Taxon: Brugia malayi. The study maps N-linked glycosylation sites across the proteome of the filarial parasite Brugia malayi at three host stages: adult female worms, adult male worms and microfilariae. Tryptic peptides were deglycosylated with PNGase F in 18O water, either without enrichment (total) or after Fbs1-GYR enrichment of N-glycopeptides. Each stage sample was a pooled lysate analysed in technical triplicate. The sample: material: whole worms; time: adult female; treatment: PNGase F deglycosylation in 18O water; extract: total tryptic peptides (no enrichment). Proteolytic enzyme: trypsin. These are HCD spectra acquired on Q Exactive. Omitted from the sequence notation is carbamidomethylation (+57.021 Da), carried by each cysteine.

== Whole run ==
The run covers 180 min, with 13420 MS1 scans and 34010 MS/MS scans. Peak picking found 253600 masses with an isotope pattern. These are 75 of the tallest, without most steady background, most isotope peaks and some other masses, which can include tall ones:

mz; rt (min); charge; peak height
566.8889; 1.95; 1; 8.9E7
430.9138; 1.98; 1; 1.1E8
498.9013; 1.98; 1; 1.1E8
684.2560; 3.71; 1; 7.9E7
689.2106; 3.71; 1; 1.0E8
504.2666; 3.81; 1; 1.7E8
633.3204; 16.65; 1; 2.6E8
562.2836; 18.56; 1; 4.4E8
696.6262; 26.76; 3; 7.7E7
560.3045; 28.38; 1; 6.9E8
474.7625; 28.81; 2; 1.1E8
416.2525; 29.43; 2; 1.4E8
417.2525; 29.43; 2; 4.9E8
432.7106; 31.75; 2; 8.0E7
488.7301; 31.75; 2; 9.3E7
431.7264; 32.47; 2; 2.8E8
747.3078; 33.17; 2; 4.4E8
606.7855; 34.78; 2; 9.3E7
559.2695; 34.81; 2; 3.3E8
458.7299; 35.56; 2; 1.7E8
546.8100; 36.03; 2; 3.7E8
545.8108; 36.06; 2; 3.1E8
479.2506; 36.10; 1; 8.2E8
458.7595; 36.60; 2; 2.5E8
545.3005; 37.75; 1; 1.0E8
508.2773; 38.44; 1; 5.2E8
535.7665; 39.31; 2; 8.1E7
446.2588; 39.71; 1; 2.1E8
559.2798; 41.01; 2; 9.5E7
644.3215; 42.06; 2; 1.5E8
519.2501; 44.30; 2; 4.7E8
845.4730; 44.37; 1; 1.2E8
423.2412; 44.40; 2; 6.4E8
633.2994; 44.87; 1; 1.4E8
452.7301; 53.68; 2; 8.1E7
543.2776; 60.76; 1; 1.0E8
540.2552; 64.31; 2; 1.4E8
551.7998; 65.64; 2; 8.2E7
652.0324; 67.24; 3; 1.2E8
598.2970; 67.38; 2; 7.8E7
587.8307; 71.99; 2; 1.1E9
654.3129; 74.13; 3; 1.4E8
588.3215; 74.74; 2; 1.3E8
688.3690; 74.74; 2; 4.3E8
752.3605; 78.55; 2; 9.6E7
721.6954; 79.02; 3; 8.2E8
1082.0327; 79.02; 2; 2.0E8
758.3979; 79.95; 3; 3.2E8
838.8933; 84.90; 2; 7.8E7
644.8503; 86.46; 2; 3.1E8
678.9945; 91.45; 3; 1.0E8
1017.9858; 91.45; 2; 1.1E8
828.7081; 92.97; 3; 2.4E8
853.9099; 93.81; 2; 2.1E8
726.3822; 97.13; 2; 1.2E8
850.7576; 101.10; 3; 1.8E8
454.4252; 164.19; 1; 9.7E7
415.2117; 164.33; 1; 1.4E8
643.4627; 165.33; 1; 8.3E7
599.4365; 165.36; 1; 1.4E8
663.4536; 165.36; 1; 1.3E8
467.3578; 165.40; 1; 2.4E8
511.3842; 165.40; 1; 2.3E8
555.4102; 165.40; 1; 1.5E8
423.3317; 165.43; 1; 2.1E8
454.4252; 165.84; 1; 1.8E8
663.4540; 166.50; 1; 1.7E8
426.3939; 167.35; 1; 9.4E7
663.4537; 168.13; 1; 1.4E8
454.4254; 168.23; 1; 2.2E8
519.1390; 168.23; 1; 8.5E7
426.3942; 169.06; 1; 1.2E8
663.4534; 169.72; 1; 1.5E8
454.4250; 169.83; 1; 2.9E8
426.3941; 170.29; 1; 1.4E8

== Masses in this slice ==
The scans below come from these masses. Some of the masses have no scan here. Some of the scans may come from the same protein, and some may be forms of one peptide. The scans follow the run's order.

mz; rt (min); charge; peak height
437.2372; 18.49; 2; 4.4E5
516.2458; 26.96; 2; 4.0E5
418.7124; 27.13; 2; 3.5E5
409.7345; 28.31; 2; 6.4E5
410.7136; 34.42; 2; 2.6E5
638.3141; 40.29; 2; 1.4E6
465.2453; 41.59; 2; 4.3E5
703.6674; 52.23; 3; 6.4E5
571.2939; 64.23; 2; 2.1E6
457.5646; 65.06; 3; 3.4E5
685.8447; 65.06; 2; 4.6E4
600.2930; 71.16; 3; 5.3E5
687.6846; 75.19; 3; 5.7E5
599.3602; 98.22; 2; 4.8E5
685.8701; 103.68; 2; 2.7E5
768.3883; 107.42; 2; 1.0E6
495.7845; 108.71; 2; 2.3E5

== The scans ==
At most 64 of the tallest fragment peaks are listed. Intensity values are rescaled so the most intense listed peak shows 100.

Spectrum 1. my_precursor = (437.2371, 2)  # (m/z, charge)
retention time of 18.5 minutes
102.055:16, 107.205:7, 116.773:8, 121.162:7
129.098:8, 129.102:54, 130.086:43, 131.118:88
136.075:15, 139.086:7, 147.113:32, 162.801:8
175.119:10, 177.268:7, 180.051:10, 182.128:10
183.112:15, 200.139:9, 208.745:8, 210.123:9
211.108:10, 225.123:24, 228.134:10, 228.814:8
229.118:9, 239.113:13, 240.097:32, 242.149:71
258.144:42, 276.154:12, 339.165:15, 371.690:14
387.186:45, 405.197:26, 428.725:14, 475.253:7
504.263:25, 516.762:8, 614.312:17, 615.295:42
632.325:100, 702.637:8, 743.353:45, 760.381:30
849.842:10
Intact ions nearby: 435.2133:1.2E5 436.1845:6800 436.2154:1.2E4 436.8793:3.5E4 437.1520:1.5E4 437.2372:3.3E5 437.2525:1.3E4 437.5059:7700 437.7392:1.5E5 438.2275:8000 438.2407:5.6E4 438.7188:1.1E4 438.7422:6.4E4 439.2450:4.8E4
Interpreted peaks: 102.055 (E immonium), 129.102 (y1-H2O), 130.086 (y1-NH3), 147.113 (y1), 200.139 (int QV-CO), 211.108 (int VE-H2O), 225.123 (b2-NH3), 228.134 (int QV), 229.118 (int VE), 242.149 (b2), 258.144 (y2-H2O), 276.154 (y2), 371.690 (y6-H2O++), 387.186 (y3-H2O), 405.197 (y3), 428.725 (prec-NH3++), 504.263 (y4), 614.312 (y5-H2O), 615.295 (y5-NH3), 632.325 (y5), 743.353 (y6-NH3), 760.381 (y6)
Possible peptides:
1) LQQVEEK	98%

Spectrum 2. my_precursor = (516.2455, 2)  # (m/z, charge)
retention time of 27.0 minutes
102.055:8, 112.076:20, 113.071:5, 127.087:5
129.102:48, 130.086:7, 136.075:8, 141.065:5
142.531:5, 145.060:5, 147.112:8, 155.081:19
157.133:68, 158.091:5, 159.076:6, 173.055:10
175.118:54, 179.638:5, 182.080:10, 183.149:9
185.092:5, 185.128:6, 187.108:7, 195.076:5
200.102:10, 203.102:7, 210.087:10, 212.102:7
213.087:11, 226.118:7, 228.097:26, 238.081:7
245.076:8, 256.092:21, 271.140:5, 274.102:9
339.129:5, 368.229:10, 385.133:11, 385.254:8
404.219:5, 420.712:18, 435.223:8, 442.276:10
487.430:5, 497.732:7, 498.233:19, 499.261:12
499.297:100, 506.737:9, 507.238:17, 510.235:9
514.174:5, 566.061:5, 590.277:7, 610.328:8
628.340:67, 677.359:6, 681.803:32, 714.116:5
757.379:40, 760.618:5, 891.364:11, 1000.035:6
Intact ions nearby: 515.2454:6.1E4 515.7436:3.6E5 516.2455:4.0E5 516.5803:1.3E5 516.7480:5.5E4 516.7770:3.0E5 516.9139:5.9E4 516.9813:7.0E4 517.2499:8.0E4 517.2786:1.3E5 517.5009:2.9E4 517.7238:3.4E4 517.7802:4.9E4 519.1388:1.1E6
Interpreted peaks: 102.055 (E immonium), 127.087 (int GP-CO), 141.065 (int GT-H2O), 145.060 (a2), 155.081 (int GP), 158.091 (y1-NH3), 159.076 (int GT), 173.055 (b2), 175.118 (y1), 212.102 (int GGP), 256.092 (b3-H2O), 274.102 (b3), 368.229 (y3-NH3), 385.133 (b4-H2O), 385.254 (y3), 420.712 (y8-H2O++), 442.276 (y4), 499.297 (y5), 506.737 (prec-H2O++), 507.238 (prec-H2O++ iso1), 514.174 (b5-H2O), 610.328 (y6-H2O), 628.340 (y6), 757.379 (y7)
Possible peptides:
1) DGTEEGGPIR isolated at M+1	99%

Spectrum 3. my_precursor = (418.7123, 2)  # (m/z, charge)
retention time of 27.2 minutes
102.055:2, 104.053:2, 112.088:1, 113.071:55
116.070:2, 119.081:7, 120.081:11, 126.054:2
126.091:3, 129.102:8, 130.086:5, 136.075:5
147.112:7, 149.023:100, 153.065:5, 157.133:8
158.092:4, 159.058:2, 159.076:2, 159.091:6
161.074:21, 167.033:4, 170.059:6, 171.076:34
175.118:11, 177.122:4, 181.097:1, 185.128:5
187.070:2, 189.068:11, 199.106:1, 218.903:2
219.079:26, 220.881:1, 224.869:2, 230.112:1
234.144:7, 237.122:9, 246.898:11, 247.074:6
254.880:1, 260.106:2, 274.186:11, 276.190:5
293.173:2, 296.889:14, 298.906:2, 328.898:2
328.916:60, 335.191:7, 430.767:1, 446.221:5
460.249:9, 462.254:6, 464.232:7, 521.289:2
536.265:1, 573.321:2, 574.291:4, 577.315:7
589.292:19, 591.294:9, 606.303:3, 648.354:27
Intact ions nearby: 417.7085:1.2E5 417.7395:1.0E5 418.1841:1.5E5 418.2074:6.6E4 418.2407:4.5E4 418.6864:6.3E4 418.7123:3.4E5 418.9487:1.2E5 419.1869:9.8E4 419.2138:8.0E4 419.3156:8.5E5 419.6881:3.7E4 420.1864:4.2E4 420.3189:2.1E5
Interpreted peaks: 102.055 (E immonium), 104.053 (M immonium), 129.102 (y1-H2O), 130.086 (y1-NH3), 147.112 (y1), 161.074 (a2), 189.068 (b2), 234.144 (y2), 260.106 (b3), 335.191 (y3), 446.221 (y4-H2O), 464.232 (y4), 577.315 (y5), 648.354 (y6)
Possible peptides:
1) GMAIETSK	99%

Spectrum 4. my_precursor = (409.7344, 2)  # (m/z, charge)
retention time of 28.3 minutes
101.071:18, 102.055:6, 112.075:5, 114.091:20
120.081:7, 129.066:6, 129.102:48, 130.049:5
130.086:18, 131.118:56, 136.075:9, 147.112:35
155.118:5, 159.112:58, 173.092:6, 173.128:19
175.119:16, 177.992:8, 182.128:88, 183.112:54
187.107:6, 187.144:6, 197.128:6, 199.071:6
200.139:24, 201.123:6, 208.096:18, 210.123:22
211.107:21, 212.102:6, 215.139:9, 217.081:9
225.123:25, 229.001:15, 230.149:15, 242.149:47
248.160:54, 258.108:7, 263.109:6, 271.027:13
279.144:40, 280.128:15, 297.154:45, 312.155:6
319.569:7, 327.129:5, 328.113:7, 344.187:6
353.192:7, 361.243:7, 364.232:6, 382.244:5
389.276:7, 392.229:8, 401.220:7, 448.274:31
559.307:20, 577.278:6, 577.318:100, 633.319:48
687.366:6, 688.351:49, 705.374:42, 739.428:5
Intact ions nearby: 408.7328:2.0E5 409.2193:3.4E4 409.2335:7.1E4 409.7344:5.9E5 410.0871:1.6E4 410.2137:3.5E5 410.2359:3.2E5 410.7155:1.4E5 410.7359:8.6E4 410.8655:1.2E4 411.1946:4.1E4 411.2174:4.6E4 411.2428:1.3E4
Interpreted peaks: 101.071 (Q immonium), 102.055 (E immonium), 129.102 (y1-H2O), 130.086 (y1-NH3), 147.112 (y1), 225.123 (b2-NH3), 230.149 (y2-H2O), 242.149 (b2), 248.160 (y2), 344.187 (y6-H2O++), 353.192 (y6++), 361.243 (y3), 401.220 (prec-NH3++), 448.274 (y4), 559.307 (y5-H2O), 577.318 (y5), 687.366 (y6-H2O), 688.351 (y6-NH3), 705.374 (y6)
Possible peptides:
1) LQESLTK	98%

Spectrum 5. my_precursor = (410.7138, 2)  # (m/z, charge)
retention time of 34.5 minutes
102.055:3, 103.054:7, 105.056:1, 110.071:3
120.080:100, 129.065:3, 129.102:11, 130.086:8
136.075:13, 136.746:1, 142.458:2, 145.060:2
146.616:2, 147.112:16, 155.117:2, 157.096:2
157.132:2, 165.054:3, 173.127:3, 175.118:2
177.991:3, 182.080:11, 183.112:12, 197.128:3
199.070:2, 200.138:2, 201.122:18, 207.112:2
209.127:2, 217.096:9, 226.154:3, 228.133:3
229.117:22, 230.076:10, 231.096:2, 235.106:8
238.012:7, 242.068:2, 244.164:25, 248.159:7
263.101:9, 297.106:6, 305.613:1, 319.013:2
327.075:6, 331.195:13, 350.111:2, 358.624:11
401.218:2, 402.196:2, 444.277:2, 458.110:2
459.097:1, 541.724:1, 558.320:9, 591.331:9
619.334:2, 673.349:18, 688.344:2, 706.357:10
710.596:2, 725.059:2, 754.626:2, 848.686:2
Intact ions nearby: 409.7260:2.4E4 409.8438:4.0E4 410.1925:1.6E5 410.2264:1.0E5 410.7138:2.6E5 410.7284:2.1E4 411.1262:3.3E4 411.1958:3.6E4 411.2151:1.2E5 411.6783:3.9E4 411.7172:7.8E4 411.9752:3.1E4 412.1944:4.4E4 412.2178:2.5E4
Interpreted peaks: 120.080 (F immonium), 129.102 (y1-H2O), 130.086 (y1-NH3), 147.112 (y1), 173.127 (int LS-CO), 183.112 (int LS-H2O), 200.138 (int NL-CO), 201.122 (int LS), 226.154 (y2-H2O), 228.133 (int NL), 230.076 (int DN), 235.106 (a2), 244.164 (y2), 263.101 (b2), 331.195 (y3), 402.196 (prec-NH3++), 444.277 (y4), 558.320 (y5), 673.349 (y6)
Possible peptides:
1) FDNLSPK	99%

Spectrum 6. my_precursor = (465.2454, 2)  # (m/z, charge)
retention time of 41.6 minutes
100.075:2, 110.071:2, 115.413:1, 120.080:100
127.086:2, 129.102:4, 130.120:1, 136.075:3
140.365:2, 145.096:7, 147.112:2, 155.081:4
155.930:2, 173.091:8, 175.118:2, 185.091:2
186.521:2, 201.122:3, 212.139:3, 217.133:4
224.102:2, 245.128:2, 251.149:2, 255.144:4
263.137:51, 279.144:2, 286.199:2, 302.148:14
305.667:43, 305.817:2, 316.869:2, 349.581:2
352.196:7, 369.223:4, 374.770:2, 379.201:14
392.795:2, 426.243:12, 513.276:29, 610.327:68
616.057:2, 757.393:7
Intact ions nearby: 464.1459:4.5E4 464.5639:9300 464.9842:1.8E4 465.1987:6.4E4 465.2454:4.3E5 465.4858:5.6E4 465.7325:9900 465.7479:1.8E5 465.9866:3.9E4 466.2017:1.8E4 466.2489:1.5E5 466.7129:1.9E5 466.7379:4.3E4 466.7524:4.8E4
Interpreted peaks: 120.080 (F immonium), 145.096 (a2), 155.081 (b2-H2O), 173.091 (b2), 175.118 (y1), 185.091 (int PS), 217.133 (int FP-CO), 245.128 (int FP), 255.144 (y2-NH3), 302.148 (b3-H2O), 305.667 (y6++), 352.196 (y3-NH3), 369.223 (y3), 379.201 (y7++), 426.243 (y4), 513.276 (y5), 610.327 (y6), 757.393 (y7)
Possible peptides:
1) ATFPSGPPR	99%

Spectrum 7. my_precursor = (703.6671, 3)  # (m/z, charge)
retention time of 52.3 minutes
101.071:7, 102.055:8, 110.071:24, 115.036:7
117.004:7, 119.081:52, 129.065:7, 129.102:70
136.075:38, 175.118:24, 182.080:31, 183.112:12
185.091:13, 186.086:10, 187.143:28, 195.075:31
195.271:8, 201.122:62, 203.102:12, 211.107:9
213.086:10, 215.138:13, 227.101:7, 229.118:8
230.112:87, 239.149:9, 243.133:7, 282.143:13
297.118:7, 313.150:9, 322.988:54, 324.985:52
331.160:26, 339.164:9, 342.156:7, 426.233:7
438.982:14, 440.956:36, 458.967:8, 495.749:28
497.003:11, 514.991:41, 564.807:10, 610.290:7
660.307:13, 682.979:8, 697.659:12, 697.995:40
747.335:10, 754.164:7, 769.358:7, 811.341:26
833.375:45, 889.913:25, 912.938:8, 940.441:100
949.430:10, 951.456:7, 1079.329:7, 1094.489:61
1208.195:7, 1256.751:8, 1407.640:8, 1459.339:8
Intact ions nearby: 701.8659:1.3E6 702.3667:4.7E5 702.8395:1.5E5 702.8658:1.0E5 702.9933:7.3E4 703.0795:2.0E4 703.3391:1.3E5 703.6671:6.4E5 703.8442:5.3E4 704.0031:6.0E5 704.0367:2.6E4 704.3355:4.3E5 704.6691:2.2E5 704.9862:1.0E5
Interpreted peaks: 101.071 (Q immonium), 102.055 (E immonium), 136.075 (Y immonium), 175.118 (y1), 213.086 (b2-NH3), 230.112 (b2), 313.150 (b3-H2O), 331.160 (b3), 426.233 (b4-H2O), 660.307 (y5), 697.659 (prec-H2O+++), 697.995 (prec-NH3+++), 747.335 (y6), 833.375 (y14++), 889.913 (y15++), 940.441 (y16++), 1094.489 (y9)
Possible peptides:
1) TQTIEEGQKPSYSPWSDR	90%

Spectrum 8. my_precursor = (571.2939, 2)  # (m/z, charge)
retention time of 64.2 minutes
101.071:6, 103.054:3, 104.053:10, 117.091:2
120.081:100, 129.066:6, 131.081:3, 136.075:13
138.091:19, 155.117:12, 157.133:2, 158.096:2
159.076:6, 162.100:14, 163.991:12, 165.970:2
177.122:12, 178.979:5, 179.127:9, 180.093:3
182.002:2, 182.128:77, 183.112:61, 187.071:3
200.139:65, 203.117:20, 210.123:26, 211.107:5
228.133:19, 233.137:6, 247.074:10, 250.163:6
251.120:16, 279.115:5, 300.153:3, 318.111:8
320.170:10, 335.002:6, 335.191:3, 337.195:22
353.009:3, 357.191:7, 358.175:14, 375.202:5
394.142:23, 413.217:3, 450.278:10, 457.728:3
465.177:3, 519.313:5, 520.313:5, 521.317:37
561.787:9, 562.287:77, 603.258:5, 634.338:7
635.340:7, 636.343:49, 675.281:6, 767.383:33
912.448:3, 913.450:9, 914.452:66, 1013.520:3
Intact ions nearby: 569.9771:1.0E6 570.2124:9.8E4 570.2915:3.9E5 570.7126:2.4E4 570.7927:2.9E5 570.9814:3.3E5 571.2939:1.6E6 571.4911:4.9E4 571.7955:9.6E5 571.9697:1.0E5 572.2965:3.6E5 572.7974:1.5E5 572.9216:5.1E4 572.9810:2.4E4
Interpreted peaks: no assignments
Possible peptides: none found

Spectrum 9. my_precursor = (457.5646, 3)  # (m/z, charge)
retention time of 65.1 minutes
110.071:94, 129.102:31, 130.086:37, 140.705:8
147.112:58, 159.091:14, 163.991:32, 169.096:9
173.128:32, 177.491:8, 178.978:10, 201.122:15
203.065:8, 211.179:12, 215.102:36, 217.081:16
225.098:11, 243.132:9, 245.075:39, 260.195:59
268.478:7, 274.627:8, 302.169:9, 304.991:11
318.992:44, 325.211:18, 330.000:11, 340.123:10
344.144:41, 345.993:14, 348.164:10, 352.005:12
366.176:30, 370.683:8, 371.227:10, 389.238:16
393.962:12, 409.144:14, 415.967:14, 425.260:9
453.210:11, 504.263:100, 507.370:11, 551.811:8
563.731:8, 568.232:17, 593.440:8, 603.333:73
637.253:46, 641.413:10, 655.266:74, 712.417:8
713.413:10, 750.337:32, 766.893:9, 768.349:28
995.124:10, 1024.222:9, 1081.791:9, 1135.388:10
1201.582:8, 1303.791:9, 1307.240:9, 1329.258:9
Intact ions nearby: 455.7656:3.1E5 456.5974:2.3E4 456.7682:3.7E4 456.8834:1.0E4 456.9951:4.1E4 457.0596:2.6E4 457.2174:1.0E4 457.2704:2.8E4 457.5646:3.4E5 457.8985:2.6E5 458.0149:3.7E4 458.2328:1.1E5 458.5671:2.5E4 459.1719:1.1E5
Interpreted peaks: 110.071 (H immonium), 129.102 (y1-H2O), 130.086 (y1-NH3), 147.112 (y1), 201.122 (a2), 203.065 (int SD), 215.102 (int VD), 217.081 (int DE-CO), 225.098 (int HS), 243.132 (int EL), 245.075 (int DE), 260.195 (y2), 302.169 (y5++), 340.123 (int HSD), 344.144 (int VDE), 348.164 (b3-H2O), 366.176 (b3), 371.227 (y3-H2O), 389.238 (y3), 453.210 (b4), 504.263 (y4), 568.232 (b5), 603.333 (y5), 637.253 (b6-H2O), 655.266 (b6), 750.337 (b7-H2O), 768.349 (b7)
Possible peptides:
1) DLHSDSLVDELK	99%

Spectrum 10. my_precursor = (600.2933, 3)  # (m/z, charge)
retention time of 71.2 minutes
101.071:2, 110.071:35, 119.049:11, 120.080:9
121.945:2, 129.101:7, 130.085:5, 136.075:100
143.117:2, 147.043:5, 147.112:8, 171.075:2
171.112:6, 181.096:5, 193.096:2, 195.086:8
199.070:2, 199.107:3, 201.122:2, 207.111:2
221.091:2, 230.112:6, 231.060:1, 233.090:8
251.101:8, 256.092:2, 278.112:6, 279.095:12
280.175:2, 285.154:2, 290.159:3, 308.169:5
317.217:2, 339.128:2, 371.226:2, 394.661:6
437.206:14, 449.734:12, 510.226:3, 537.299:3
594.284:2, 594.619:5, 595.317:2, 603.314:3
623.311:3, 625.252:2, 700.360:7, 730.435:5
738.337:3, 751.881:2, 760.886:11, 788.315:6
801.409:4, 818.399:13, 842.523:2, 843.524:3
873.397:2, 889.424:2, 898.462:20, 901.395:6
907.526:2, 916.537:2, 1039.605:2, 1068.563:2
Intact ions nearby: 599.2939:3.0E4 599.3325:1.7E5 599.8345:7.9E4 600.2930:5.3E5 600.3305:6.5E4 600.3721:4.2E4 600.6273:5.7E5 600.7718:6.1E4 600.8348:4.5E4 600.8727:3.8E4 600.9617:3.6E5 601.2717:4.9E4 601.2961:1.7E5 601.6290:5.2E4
Interpreted peaks: 110.071 (H immonium), 129.101 (y1-H2O), 130.085 (y1-NH3), 136.075 (Y immonium), 143.117 (int GI-CO), 147.112 (y1), 171.112 (int GI), 181.096 (int PT-H2O), 193.096 (int YG-CO), 195.086 (int HG), 199.107 (int PT), 201.122 (int SI), 221.091 (int YG), 231.060 (int DD), 251.101 (a2), 278.112 (int GYG), 279.095 (b2), 308.169 (int IHG), 317.217 (y3), 394.661 (b7++), 449.734 (y8++), 537.299 (y5), 594.284 (prec-H2O+++), 594.619 (prec-NH3+++), 603.314 (y11++), 700.360 (y6), 751.881 (y14-H2O++), 760.886 (y14++), 788.315 (b7), 801.409 (y7), 818.399 (y15++), 898.462 (y8), 901.395 (b8), 1068.563 (y10)
Possible peptides:
1) YDDSIHGIPTYGYGIK	99%

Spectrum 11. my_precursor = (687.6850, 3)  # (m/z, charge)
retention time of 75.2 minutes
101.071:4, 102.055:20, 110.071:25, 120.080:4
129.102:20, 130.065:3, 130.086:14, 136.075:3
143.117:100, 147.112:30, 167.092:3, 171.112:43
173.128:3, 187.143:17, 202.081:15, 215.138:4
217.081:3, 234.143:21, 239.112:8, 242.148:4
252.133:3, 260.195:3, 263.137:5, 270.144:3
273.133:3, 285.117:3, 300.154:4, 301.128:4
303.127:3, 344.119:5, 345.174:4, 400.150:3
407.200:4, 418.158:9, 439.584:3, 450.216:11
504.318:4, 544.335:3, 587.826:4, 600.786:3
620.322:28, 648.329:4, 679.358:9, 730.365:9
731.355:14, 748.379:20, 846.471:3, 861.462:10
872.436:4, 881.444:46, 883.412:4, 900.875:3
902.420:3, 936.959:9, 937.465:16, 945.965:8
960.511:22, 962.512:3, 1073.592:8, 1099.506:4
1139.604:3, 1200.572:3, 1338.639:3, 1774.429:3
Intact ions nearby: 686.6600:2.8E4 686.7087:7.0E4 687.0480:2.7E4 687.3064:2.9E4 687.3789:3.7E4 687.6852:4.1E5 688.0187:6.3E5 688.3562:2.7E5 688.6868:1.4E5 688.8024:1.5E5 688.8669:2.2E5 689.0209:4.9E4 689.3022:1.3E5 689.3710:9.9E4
Interpreted peaks: 101.071 (Q immonium), 102.055 (E immonium), 110.071 (H immonium), 129.102 (y1-H2O), 130.086 (y1-NH3), 136.075 (Y immonium), 143.117 (a2), 147.112 (y1), 171.112 (b2), 187.143 (int IT-CO), 215.138 (int IT), 217.081 (int SE), 234.143 (y2), 239.112 (int TH), 242.148 (int IQ), 252.133 (int PAT-H2O), 270.144 (int PAT), 273.133 (int HY-CO), 300.154 (b3), 301.128 (int HY), 345.174 (y3-H2O), 407.200 (int PATH), 450.216 (y4), 620.322 (y6), 730.365 (y7-H2O), 731.355 (y7-NH3), 748.379 (y7), 861.462 (y8), 962.512 (y9)
Possible peptides:
1) GLEPATHYN[+0.9840]ITIQGLSESK isolated at M+2	90%

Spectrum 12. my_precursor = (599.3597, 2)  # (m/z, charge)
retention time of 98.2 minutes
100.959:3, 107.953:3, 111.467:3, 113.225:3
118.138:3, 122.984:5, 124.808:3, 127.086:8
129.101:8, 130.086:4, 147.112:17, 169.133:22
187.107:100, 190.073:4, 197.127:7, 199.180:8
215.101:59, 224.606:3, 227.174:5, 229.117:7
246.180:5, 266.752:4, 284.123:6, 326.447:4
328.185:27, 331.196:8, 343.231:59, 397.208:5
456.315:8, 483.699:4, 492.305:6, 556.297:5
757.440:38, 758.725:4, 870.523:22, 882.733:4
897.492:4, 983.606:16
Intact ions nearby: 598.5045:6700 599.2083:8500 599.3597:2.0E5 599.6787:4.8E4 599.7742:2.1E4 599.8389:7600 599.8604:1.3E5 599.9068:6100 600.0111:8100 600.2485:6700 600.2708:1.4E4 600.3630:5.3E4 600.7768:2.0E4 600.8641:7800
Interpreted peaks: 129.101 (y1-H2O), 130.086 (y1-NH3), 147.112 (y1), 169.133 (int PV-CO), 187.107 (a2), 197.127 (int PV), 199.180 (int LL-CO), 215.101 (b2), 227.174 (int LL), 229.117 (int LD), 246.180 (y2), 328.185 (b3), 343.231 (y3), 456.315 (y4), 492.305 (y9++), 556.297 (b5), 757.440 (y7), 870.523 (y8), 983.606 (y9)
Possible peptides:
1) DVLLDSVLPVK	99%

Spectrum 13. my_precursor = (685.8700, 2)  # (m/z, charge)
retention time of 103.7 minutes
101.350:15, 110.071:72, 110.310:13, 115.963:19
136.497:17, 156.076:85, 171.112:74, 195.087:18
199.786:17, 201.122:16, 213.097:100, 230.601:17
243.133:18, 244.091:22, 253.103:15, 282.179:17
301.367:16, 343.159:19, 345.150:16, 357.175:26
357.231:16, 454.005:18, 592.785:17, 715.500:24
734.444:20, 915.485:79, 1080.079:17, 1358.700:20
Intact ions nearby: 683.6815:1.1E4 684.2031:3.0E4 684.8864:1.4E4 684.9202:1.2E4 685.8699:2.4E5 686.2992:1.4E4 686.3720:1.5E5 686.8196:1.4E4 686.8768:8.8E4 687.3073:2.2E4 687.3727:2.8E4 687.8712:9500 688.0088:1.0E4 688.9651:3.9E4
Interpreted peaks: no assignments
Possible peptides: unidentified

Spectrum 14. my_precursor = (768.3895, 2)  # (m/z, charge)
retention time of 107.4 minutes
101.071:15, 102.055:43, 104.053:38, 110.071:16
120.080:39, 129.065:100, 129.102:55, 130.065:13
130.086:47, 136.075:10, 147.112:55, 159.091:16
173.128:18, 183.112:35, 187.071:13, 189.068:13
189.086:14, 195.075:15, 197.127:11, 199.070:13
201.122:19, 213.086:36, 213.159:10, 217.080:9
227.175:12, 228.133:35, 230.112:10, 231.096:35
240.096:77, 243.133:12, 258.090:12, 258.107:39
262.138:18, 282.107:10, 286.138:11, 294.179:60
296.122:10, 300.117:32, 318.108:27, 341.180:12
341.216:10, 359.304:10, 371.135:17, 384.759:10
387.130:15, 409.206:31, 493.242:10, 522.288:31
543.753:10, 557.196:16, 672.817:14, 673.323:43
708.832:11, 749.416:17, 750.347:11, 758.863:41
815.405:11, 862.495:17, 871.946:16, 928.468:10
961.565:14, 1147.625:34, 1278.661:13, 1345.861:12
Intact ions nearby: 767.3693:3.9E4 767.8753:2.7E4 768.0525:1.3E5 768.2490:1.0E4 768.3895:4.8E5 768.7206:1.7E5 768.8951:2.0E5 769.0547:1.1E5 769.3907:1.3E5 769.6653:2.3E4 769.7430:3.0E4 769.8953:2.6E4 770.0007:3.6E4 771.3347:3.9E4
Interpreted peaks: 101.071 (Q immonium), 102.055 (a1), 104.053 (M immonium), 120.080 (F immonium), 129.102 (y1-H2O), 130.086 (y1-NH3), 147.112 (y1), 230.112 (a2), 240.096 (b2-H2O), 258.107 (b2), 262.138 (y2), 286.138 (int GEV), 318.108 (int MGE), 341.216 (int INI), 371.135 (b3-H2O), 409.206 (y3), 522.288 (y4), 557.196 (b5-H2O), 749.416 (y6), 862.495 (y7), 961.565 (y8), 1147.625 (y10), 1278.661 (y11)
Possible peptides:
1) EQMGEVINIIFDK	99%

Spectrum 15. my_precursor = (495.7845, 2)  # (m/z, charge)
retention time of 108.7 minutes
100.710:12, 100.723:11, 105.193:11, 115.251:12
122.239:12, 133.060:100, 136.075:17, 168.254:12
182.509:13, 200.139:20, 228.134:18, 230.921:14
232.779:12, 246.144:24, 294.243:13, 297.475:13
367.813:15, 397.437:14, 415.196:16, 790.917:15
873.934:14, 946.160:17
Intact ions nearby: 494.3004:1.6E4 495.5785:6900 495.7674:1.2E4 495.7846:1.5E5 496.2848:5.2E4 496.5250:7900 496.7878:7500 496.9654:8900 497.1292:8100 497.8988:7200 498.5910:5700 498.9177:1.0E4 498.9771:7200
Interpreted peaks: 133.060 (y1), 136.075 (Y immonium), 200.139 (a2), 228.134 (b2), 246.144 (y2)
Possible peptides:
1) NLYQLLLN	55%
2) another sequence or form	45%

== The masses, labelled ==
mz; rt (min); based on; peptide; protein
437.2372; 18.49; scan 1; LQQVEEK; Bma-dnc-2
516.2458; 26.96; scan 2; DGTEEGGPIR isolated at M+1; Fibronectin type III domain containing protein (A0A4E9F3V9)
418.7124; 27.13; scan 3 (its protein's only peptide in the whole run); GMAIETSK; bma-mbf-1 (rests on one peptide)
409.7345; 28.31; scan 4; LQESLTK; Fibronectin type III domain containing protein (A0A4E9F3V9)
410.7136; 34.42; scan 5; FDNLSPK; Fibronectin type III domain containing protein (A0A4E9F3V9)
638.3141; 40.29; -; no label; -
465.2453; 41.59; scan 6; ATFPSGPPR; Fibronectin type III domain containing protein (A0A4E9F3V9)
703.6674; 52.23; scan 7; TQTIEEGQKPSYSPWSDR; Fibronectin type III domain containing protein (A0A4E9F3V9)
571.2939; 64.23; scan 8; no label; -
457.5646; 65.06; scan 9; DLHSDSLVDELK; Bm5135, isoform d (A0A1P6C4D6)
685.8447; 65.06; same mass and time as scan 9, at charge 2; DLHSDSLVDELK; Bm5135, isoform d (A0A1P6C4D6)
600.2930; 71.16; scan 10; YDDSIHGIPTYGYGIK; Bm9837, isoform b (A0A4E9FLR2)
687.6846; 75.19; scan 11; GLEPATHYN[+0.9840]ITIQGLSESK isolated at M+2; Fibronectin type III domain containing protein (A0A4E9F3V9)
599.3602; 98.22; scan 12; DVLLDSVLPVK; Bm5135, isoform d (A0A1P6C4D6)
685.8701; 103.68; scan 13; no label; -
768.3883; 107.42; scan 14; EQMGEVINIIFDK; Bm5135, isoform d (A0A1P6C4D6)
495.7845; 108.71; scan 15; NLYQLLLN (uncertain); Bm5135, isoform d (A0A1P6C4D6), if the peptide is right

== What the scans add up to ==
- Scans 2, 4, 5, 6, 7 and 11: 6 peptides of Fibronectin type III domain containing protein (Bm4801, A0A4E9F3V9). These scans cover residues 3002-3019, 3133-3141, 3412-3430, 3520-3526, 4119-4125 and 4441-4450 of its 4470 residues.
- Scans 9, 12 and 14: 3 peptides of Bm5135, isoform d (Bm5135, A0A1P6C4D6). These scans cover residues 602-612, 753-765 and 1388-1399 of its 1415 residues. Scan 15 may belong here too.